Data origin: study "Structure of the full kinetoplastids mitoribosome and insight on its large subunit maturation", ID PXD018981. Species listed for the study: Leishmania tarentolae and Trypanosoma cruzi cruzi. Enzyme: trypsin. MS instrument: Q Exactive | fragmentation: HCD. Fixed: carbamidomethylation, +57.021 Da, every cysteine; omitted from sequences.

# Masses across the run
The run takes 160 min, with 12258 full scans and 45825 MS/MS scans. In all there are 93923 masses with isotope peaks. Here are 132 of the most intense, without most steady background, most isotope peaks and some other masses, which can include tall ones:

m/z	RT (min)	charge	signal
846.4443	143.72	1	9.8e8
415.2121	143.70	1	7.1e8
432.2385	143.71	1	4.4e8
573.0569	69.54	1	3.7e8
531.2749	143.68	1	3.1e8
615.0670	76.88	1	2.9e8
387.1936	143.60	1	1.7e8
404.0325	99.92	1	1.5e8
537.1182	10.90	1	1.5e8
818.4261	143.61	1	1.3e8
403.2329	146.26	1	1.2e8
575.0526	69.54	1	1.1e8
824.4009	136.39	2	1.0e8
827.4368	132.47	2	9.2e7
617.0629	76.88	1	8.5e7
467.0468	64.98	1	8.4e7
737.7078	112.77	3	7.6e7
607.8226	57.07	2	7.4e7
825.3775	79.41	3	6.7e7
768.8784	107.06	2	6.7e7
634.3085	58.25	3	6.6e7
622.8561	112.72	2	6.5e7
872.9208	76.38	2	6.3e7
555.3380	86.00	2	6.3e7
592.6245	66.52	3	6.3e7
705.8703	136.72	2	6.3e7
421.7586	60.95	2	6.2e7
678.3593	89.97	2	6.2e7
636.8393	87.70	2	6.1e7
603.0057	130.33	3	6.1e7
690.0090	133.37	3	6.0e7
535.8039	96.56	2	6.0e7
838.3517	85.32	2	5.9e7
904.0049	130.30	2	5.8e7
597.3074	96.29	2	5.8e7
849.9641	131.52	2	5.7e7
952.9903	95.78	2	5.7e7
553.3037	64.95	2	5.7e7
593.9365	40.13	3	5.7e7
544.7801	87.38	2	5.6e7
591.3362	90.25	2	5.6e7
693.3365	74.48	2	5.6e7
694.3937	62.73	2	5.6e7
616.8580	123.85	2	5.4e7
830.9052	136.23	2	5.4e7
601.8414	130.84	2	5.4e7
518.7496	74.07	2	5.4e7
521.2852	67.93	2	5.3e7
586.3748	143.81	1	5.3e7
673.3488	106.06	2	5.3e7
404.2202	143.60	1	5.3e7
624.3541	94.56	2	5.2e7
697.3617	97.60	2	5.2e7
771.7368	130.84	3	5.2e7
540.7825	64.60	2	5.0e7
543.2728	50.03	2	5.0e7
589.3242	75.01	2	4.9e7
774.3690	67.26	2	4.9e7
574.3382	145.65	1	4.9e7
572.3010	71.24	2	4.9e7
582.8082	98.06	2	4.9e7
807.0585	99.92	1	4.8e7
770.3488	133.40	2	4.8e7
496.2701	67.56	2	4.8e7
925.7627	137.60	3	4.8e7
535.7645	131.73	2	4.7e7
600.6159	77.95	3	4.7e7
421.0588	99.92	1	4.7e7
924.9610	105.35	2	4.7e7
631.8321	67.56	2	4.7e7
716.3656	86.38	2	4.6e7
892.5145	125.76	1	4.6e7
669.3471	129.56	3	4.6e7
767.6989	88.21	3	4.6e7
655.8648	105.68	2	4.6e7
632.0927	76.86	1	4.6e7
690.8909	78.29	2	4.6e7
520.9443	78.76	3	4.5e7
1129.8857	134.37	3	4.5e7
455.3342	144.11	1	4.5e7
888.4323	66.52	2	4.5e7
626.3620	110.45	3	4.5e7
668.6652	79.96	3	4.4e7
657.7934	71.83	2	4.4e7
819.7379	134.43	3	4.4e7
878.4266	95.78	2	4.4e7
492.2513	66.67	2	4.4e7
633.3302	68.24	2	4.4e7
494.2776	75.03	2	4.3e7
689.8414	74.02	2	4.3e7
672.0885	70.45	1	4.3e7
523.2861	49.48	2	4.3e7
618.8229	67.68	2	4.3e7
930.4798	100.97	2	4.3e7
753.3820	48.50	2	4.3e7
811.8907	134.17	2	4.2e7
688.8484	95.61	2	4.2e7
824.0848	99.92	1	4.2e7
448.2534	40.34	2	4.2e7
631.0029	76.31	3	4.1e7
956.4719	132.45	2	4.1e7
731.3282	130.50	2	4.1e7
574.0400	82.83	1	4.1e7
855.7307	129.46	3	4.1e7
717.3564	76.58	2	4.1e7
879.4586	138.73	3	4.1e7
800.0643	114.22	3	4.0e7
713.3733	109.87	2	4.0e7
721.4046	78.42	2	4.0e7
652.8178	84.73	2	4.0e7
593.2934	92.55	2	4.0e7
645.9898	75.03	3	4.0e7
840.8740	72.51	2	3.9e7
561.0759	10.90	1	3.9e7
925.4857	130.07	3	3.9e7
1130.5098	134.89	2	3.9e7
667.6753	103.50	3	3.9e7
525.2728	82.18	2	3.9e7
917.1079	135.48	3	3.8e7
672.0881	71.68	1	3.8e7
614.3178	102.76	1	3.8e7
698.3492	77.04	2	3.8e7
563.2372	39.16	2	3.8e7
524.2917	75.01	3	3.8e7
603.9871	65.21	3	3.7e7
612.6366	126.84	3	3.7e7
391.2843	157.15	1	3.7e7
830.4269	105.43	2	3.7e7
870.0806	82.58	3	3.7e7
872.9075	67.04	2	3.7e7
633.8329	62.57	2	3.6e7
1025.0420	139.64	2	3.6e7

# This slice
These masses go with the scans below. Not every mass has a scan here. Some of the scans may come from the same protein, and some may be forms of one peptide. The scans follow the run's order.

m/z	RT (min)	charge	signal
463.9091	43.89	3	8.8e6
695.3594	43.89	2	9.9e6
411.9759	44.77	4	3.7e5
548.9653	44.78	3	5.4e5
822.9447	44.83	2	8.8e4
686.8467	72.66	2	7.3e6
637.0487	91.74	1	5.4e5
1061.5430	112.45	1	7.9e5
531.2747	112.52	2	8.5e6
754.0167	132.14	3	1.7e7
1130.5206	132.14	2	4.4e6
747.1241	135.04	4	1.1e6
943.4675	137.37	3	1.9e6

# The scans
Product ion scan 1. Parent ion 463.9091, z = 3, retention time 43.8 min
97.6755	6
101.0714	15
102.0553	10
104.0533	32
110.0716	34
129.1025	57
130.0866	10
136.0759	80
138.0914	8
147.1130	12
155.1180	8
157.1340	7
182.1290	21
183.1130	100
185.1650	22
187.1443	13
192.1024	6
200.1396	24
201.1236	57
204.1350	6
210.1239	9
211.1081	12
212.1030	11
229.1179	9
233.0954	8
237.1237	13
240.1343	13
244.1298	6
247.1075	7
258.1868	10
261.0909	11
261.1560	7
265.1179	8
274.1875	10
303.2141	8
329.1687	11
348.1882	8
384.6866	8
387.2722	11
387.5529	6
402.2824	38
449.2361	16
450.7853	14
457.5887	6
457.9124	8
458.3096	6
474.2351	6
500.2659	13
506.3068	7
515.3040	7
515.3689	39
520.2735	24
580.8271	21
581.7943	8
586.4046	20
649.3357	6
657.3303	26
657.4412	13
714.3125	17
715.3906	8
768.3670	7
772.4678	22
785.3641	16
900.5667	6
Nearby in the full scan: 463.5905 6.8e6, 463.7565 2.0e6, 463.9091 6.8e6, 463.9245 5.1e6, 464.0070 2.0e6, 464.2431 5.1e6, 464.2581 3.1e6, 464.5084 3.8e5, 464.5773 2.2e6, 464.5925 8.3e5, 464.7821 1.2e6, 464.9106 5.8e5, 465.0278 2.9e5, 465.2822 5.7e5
Sequence: QVYTLQHATSGGK
Reliability: 0.99
Close rivals: none close
From: Uncharacterized protein (LtaPh_3008400, A0A640KT07)
Interpreted peaks: y1 147.1130; y2 204.1350; y3 261.1560; y4 348.1882; y5 449.2361; y6 520.2735; y7 657.3303; y7++ 329.1687; y10++ 500.2659; y11++ 581.7943; y1-H2O 129.1025; y1-NH3 130.0866; y3-NH3 244.1298; y8-NH3 768.3670; y8-NH3++ 384.6866; b2-H2O 210.1239; b2-NH3 211.1081; b4-H2O 474.2351; a1 101.0714; a2 200.1396; imm H 110.0716; imm Y 136.0759
Likely co-fragmented peptide: EVMEKDAALVRK (3+, m/z 463.59): b2 229.1179; y2 303.2141; y3 402.2824; y4 515.3689; y5 586.4046; y6 657.4412; y7 772.4678; y8 900.5667

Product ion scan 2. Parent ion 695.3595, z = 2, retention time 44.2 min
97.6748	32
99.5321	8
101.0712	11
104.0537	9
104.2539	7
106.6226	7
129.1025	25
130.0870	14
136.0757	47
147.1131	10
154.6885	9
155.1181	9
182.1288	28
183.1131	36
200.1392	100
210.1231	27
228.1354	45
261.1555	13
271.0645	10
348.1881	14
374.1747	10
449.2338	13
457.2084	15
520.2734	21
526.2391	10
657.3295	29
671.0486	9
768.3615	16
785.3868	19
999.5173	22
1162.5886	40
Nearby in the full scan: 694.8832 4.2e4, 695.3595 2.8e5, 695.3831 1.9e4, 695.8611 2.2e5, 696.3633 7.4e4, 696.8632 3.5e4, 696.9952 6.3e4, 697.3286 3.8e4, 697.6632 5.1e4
Same neutral mass as scan 1, in a different charge state and at about the same time. The peaks in common include that scan's y1, y3, y4, y5, y6 and y7.
Sequence: QVYTLQHATSGGK
Reliability: 0.99
Close rivals: none close
From: Uncharacterized protein (LtaPh_3008400, A0A640KT07)
Interpreted peaks: y1 147.1131; y3 261.1555; y4 348.1881; y5 449.2338; y6 520.2734; y7 657.3295; y8 785.3868; y10 999.5173; y11 1162.5886; b2 228.1354; y1-H2O 129.1025; y1-NH3 130.0870; y8-NH3 768.3615; b2-H2O 210.1231; b3-NH3 374.1747; a1 101.0712; a2 200.1392; imm Y 136.0757

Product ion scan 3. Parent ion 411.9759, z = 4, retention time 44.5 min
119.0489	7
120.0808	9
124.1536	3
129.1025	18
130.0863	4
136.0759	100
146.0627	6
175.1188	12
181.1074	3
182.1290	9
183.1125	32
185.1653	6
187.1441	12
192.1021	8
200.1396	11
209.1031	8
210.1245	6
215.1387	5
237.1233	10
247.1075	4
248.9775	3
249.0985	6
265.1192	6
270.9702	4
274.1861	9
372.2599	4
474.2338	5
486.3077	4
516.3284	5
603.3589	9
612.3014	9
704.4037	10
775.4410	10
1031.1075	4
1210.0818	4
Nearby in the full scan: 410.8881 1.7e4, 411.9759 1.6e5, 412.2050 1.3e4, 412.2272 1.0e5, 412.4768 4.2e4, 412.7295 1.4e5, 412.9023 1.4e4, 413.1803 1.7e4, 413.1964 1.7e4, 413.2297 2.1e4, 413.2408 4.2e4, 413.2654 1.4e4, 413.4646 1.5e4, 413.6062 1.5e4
Against scan 1, the neutral mass is about 255.17 Da heavier. Shifted by that mass: scan 1's y3 to 516.3284 (y5 here), y4 to 603.3589 (y6 here), y5 to 704.4037 (y7 here), y6 to 775.4410 (y8 here).
Sequence: QVYTLQHATSGGKVR
Reliability: 0.90
Close rivals: none close
From: Uncharacterized protein (LtaPh_3008400, A0A640KT07)
Interpreted peaks: y1 175.1188; y2 274.1861; y5 516.3284; y6 603.3589; y7 704.4037; y8 775.4410; b2-H2O 210.1245; b4-H2O 474.2338; a2 200.1396; internal-HA-CO 181.1074; internal-TL-CO 187.1441; internal-HA 209.1031; internal-TL 215.1387; internal-YT-CO 237.1233; internal-YT-H2O 247.1075; internal-YT 265.1192; imm Y 136.0759

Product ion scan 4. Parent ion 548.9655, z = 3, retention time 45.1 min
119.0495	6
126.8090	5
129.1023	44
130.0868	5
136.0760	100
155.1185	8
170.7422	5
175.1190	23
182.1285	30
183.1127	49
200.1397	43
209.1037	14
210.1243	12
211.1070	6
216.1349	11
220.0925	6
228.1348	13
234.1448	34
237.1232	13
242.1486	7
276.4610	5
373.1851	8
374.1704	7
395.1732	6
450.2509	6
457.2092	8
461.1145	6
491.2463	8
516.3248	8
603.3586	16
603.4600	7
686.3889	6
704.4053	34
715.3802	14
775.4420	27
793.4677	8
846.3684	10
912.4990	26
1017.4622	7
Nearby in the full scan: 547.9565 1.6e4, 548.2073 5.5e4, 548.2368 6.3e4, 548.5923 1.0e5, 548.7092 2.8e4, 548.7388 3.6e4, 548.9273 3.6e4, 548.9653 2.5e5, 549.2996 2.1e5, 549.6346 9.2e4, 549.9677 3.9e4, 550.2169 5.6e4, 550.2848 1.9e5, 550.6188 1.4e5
Same neutral mass as scan 3, in a different charge state. Shared peaks include that scan's y1, y5, y6, y7 and y8.
Sequence: QVYTLQHATSGGKVR
Reliability: 0.99
Close rivals: none close
From: Uncharacterized protein (LtaPh_3008400, A0A640KT07)
Interpreted peaks: y1 175.1190; y5 516.3248; y6 603.3586; y7 704.4053; y8 775.4420; y9 912.4990; b2 228.1348; y7-H2O 686.3889; b2-H2O 210.1243; b2-NH3 211.1070; b3-H2O 373.1851; b3-NH3 374.1704; b6-H2O 715.3802; a2 200.1397; internal-HA 209.1037; internal-LQ 242.1486; imm Y 136.0760

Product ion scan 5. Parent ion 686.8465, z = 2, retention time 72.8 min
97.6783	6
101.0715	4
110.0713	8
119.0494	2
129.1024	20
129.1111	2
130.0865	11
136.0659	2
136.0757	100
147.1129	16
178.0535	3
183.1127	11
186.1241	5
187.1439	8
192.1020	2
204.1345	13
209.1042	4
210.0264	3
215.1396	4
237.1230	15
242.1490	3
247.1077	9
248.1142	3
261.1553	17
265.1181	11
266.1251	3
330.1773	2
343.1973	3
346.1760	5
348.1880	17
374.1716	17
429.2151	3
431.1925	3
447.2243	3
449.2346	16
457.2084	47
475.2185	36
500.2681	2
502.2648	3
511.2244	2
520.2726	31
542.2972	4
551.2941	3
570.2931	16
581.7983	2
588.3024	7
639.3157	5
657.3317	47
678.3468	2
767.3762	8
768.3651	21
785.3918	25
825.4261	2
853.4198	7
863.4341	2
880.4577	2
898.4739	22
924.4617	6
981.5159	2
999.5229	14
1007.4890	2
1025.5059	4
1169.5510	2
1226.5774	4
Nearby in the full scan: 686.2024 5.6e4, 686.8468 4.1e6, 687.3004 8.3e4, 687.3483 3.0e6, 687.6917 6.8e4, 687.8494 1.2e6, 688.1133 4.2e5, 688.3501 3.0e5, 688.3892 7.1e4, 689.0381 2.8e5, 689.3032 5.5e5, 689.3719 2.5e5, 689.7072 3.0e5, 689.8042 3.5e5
Compared with scan 2, this peptide measures about 17.03 Da lighter. The peaks in common include scan 2's y1, y3, y4, y5, y6, y7, y8 and y10.
Sequence: (pyro)-QVYTLQHATSGGK
Reliability: 0.99
Close rivals: none close
From: Uncharacterized protein (LtaPh_3008400, A0A640KT07)
Interpreted peaks: y1 147.1129; y2 204.1345; y3 261.1553; y4 348.1880; y5 449.2346; y6 520.2726; y7 657.3317; y8 785.3918; y9 898.4739; y10 999.5229; y10++ 500.2681; y11++ 581.7983; b3 374.1716; b4 475.2185; b5 588.3024; b7 853.4198; b8 924.4617; b9 1025.5059; b11 1169.5510; b12 1226.5774; y1-H2O 129.1024; y1-NH3 130.0865; y2-H2O 186.1241; y4-H2O 330.1773; y6-H2O 502.2648; y7-H2O 639.3157; y8-H2O 767.3762; y8-NH3 768.3651; y9-H2O 880.4577; y10-H2O 981.5159; b4-H2O 457.2084; b5-H2O 570.2931; b9-H2O 1007.4890; a2 183.1127; a3 346.1760; a4 447.2243; a7 825.4261; internal-TL-CO 187.1439; internal-HA 209.1042; internal-TL 215.1396; internal-YT-CO 237.1230; internal-LQ 242.1490; internal-YT-H2O 247.1077; internal-YT 265.1181; internal-QH 266.1251; internal-TLQ 343.1973; imm Q 101.0715; imm H 110.0713; imm Y 136.0757

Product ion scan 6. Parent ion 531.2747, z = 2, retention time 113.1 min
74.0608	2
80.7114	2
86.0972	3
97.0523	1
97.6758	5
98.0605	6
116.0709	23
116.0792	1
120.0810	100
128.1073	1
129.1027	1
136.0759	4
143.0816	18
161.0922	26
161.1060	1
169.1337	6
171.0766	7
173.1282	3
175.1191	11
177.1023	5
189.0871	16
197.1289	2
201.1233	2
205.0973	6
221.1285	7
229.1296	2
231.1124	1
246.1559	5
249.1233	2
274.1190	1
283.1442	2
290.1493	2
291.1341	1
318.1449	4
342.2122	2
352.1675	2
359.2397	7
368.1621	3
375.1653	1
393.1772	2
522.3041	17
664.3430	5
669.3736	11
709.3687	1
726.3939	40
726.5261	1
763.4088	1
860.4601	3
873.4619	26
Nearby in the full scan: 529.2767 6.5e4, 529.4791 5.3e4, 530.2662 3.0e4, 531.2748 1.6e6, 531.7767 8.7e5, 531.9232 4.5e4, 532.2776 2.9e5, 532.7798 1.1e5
Sequence: STFGFYLAR
Reliability: 0.99
Close rivals: none close
From: Uncharacterized protein (LtaPh_3008400, A0A640KT07)
Interpreted peaks: y1 175.1191; y2 246.1559; y3 359.2397; y4 522.3041; y5 669.3736; y6 726.3939; y7 873.4619; b2 189.0871; b4 393.1772; y2-NH3 229.1296; y3-NH3 342.2122; y6-NH3 709.3687; b2-H2O 171.0766; b3-H2O 318.1449; b4-H2O 375.1653; a2 161.0922; internal-FG-CO 177.1023; internal-FG 205.0973; internal-TF-CO 221.1285; internal-TF-H2O 231.1124; internal-TF 249.1233; internal-FGF 352.1675; internal-GFY 368.1621; imm T 74.0608; imm L/I 86.0972; imm F 120.0810; imm Y 136.0759

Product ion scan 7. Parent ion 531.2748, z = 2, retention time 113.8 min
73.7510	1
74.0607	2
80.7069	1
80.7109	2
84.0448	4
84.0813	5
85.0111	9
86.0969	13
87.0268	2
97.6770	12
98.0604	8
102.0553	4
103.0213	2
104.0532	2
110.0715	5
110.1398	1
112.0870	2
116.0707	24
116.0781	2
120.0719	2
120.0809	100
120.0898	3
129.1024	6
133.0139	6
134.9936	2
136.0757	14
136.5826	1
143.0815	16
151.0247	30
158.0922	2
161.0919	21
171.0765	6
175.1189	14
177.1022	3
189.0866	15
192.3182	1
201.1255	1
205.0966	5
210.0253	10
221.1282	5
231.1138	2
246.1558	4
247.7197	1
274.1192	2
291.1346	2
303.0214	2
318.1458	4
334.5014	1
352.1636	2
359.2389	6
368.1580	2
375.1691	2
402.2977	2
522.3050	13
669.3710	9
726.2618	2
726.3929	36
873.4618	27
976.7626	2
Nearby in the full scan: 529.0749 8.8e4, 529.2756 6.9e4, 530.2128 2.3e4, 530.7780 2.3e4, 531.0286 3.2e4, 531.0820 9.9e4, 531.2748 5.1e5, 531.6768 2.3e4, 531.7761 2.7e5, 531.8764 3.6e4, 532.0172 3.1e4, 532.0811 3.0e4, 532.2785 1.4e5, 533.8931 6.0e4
Same precursor as scan 6. Shared peaks include scan 6's b2, y1, y2, y3, y4, y5, y6 and y7.
Sequence: STFGFYLAR
Reliability: 0.99
Close rivals: none close
From: Uncharacterized protein (LtaPh_3008400, A0A640KT07)
Interpreted peaks: y1 175.1189; y2 246.1558; y3 359.2389; y4 522.3050; y5 669.3710; y6 726.3929; y7 873.4618; b2 189.0866; y1-NH3 158.0922; b2-H2O 171.0765; b3-H2O 318.1458; b4-H2O 375.1691; a2 161.0919; internal-FG-CO 177.1022; internal-FG 205.0966; internal-FGF 352.1636; internal-GFY 368.1580; imm T 74.0607; imm L/I 86.0969; imm R-NH3 112.0870; imm F 120.0809; imm Y 136.0757

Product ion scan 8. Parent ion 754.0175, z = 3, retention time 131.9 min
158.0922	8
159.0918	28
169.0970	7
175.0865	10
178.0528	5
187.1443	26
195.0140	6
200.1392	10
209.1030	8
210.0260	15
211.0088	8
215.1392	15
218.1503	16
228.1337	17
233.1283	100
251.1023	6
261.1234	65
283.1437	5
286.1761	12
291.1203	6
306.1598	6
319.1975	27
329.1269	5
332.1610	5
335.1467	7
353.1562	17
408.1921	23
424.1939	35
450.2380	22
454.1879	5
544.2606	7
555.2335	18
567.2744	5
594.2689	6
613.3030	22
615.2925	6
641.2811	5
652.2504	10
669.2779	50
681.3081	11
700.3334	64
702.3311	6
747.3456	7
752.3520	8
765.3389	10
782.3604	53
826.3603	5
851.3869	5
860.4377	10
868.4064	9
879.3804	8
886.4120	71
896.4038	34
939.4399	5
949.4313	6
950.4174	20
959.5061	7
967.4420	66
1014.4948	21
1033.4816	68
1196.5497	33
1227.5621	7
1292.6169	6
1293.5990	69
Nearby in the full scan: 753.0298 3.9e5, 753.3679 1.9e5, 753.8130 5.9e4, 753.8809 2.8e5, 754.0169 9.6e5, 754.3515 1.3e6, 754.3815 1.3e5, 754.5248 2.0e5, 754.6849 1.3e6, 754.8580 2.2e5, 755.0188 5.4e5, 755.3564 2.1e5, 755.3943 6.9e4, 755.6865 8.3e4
Sequence: NTHAMNLNAPYFWSYMTAK
Reliability: 0.99
Close rivals: none close
From: Uncharacterized protein (LtaPh_3008400, A0A640KT07)
Interpreted peaks: y2 218.1503; y3 319.1975; y4 450.2380; y5 613.3030; y6 700.3334; y7 886.4120; y8 1033.4816; y9 1196.5497; y10 1293.5990; b3 353.1562; b4 424.1939; b5 555.2335; b6 669.2779; b7 782.3604; b8 896.4038; b9 967.4420; b11 1227.5621; y2-H2O 200.1392; y7-H2O 868.4064; b6-NH3 652.2504; b7-NH3 765.3389; b8-NH3 879.3804; b9-H2O 949.4313; b9-NH3 950.4174; a6 641.2811; internal-AP 169.0970; internal-HA 209.1030; internal-NL 228.1337; internal-PY-CO 233.1283; internal-SY 251.1023; internal-PY 261.1234; internal-APY 332.1610; internal-PYF 408.1921; internal-HAMN 454.1879; internal-PYFW 594.2689; internal-PYFWS 681.3081; imm W 159.0918
Likely co-fragmented peptide: TIAMMVIDAADVEK (2+, m/z 753.88): b2 215.1392; b3 286.1761; y8 860.4377; y9 959.5061; y12 1292.6169

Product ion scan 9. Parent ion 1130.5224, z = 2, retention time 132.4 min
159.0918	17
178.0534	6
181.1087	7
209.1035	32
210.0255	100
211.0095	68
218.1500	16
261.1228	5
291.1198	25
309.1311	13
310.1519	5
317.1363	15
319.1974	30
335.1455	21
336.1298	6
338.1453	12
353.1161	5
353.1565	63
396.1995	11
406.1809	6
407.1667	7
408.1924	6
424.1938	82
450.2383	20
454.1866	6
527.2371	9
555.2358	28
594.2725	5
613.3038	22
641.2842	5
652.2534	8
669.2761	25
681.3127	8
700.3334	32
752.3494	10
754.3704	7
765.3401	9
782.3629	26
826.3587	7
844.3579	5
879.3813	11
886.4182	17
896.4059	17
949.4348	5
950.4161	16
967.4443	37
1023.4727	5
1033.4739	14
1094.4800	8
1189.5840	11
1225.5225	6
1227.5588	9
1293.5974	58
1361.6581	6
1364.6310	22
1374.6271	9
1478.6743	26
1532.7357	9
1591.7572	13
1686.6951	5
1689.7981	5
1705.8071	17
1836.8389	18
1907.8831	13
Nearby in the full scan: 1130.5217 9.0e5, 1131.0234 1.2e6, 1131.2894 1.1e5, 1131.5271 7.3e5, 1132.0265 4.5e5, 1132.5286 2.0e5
Same neutral mass as scan 8, at another charge and at about the same time. Recurring here: scan 8's y2, y3, y4, y5, y6, y7, y8 and y10.
Sequence: NTHAMNLNAPYFWSYMTAK
Reliability: 0.99
Close rivals: none close
From: Uncharacterized protein (LtaPh_3008400, A0A640KT07)
Interpreted peaks: y2 218.1500; y3 319.1974; y4 450.2383; y5 613.3038; y6 700.3334; y7 886.4182; y8 1033.4739; y10 1293.5974; y11 1364.6310; y12 1478.6743; y13 1591.7572; y14 1705.8071; y15 1836.8389; y16 1907.8831; b3 353.1565; b4 424.1938; b5 555.2358; b6 669.2761; b7 782.3629; b8 896.4059; b9 967.4443; b11 1227.5588; b12 1374.6271; b3-H2O 335.1455; b3-NH3 336.1298; b4-H2O 406.1809; b4-NH3 407.1667; b6-NH3 652.2534; b7-NH3 765.3401; b8-NH3 879.3813; b9-H2O 949.4348; b9-NH3 950.4161; a4 396.1995; a5 527.2371; a6 641.2842; a7 754.3704; internal-HA-CO 181.1087; internal-HA 209.1035; internal-PY 261.1228; internal-THA 310.1519; internal-PYF 408.1924; internal-HAMN 454.1866; internal-PYFW 594.2725; imm W 159.0918

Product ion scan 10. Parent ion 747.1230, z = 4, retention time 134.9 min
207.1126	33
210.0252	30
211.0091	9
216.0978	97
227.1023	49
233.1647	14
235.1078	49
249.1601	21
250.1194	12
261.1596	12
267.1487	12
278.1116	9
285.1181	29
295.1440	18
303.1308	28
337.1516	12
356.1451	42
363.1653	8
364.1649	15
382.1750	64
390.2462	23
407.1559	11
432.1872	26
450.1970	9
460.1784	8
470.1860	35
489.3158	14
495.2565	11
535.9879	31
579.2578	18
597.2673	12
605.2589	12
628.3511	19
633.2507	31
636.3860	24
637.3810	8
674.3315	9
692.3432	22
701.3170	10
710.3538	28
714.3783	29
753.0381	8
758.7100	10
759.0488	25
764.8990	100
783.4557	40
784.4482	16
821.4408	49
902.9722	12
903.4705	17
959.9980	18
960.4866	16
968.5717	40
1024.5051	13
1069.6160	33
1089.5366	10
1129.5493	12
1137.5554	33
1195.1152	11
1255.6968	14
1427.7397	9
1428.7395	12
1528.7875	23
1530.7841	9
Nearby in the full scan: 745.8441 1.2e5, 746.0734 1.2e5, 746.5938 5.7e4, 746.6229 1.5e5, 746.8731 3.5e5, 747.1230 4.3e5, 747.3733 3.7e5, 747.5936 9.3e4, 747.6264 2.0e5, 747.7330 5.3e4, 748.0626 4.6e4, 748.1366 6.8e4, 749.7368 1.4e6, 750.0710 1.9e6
Sequence: SQSFFLPEENYITGDWTGKFFVSKR as its M+2 isotope
Reliability: 0.99
Close rivals: none close
From: Uncharacterized protein (LtaPh_3008400, A0A640KT07)
Interpreted peaks: y3 390.2462; y4 489.3158; y5 636.3860; y6 783.4557; y8 968.5717; y9 1069.6160; y10 1255.6968; y10++ 628.3511; y12 1427.7397; y12++ 714.3783; y13 1528.7875; y13++ 764.8990; y14++ 821.4408; y15++ 902.9722; y16++ 959.9980; y17++ 1024.5051; y19++ 1137.5554; y19+++ 758.7100; b2 216.0978; b3 303.1308; b4 450.1970; b5 597.2673; b6 710.3538; b3-H2O 285.1181; b4-H2O 432.1872; b5-H2O 579.2578; b6-H2O 692.3432; internal-SF-CO 207.1126; internal-PE 227.1023; internal-FL-CO 233.1647; internal-SF 235.1078; internal-NY-CO 250.1194; internal-FL 261.1596; internal-FF-CO 267.1487; internal-NY 278.1116; internal-FF 295.1440; internal-PEE 356.1451; internal-QSF 363.1653; internal-SFF-H2O 364.1649; internal-SFF 382.1750; internal-ENY 407.1559; internal-PEEN 470.1860; internal-PEENY 633.2507; y19+++ 13C 759.0488; y15++ 13C 903.4705; y12 13C 1428.7395

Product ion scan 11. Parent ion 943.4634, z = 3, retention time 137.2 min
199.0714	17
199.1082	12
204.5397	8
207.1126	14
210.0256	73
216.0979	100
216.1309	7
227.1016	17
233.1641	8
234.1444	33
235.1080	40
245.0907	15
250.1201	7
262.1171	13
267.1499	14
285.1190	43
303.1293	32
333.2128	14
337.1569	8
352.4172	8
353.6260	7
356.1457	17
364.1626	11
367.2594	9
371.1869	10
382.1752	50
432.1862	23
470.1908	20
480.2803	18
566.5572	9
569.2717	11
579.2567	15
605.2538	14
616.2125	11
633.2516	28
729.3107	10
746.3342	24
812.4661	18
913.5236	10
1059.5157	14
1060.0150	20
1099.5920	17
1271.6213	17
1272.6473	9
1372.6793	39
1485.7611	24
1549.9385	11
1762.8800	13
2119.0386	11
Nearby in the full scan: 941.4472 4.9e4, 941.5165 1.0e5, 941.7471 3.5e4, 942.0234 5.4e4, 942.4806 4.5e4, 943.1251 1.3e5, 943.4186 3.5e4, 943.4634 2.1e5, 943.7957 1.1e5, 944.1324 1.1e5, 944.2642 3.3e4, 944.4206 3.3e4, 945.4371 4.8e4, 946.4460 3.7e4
Sequence: SQSFFLPEENYITGDWTGKFFVSK as its M+1 isotope
Reliability: 0.99
Close rivals: none close
From: Uncharacterized protein (LtaPh_3008400, A0A640KT07)
Interpreted peaks: y2 234.1444; y3 333.2128; y4 480.2803; y7 812.4661; y9 1099.5920; y12 1372.6793; y13 1485.7611; y15 1762.8800; y18++ 1059.5157; b2 216.0979; b3 303.1293; y2-H2O 216.1309; b2-NH3 199.0714; b3-H2O 285.1190; b4-H2O 432.1862; b5-H2O 579.2567; internal-PE-CO 199.1082; internal-SF-CO 207.1126; internal-PE 227.1016; internal-SF 235.1080; internal-PEE 356.1457; internal-SFF-H2O 364.1626; internal-SFF 382.1752; internal-PEEN 470.1908; internal-PEENY 633.2516; internal-PEENYI 746.3342; y18++ 13C 1060.0150

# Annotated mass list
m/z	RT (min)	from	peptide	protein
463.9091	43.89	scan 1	QVYTLQHATSGGK	Uncharacterized protein (A0A640KT07)
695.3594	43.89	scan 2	QVYTLQHATSGGK	Uncharacterized protein (A0A640KT07)
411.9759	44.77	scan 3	QVYTLQHATSGGKVR	Uncharacterized protein (A0A640KT07)
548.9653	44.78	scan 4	QVYTLQHATSGGKVR	Uncharacterized protein (A0A640KT07)
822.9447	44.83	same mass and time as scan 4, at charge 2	QVYTLQHATSGGKVR	Uncharacterized protein (A0A640KT07)
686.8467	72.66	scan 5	(pyro)-QVYTLQHATSGGK	Uncharacterized protein (A0A640KT07)
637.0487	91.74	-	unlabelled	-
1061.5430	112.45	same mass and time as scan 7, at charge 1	STFGFYLAR	Uncharacterized protein (A0A640KT07)
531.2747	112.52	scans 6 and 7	STFGFYLAR	Uncharacterized protein (A0A640KT07)
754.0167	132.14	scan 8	NTHAMNLNAPYFWSYMTAK	Uncharacterized protein (A0A640KT07)
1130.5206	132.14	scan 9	NTHAMNLNAPYFWSYMTAK	Uncharacterized protein (A0A640KT07)
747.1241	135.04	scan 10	SQSFFLPEENYITGDWTGKFFVSKR as its M+2 isotope	Uncharacterized protein (A0A640KT07)
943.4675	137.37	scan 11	SQSFFLPEENYITGDWTGKFFVSK as its M+1 isotope	Uncharacterized protein (A0A640KT07)

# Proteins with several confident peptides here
- Scans 1, 2, 3, 4, 5, 6, 7, 8, 9, 10 and 11: 6 peptides of Uncharacterized protein (LtaPh_3008400, A0A640KT07). These scans cover residues 37-45 and 61-119 of its 173 residues.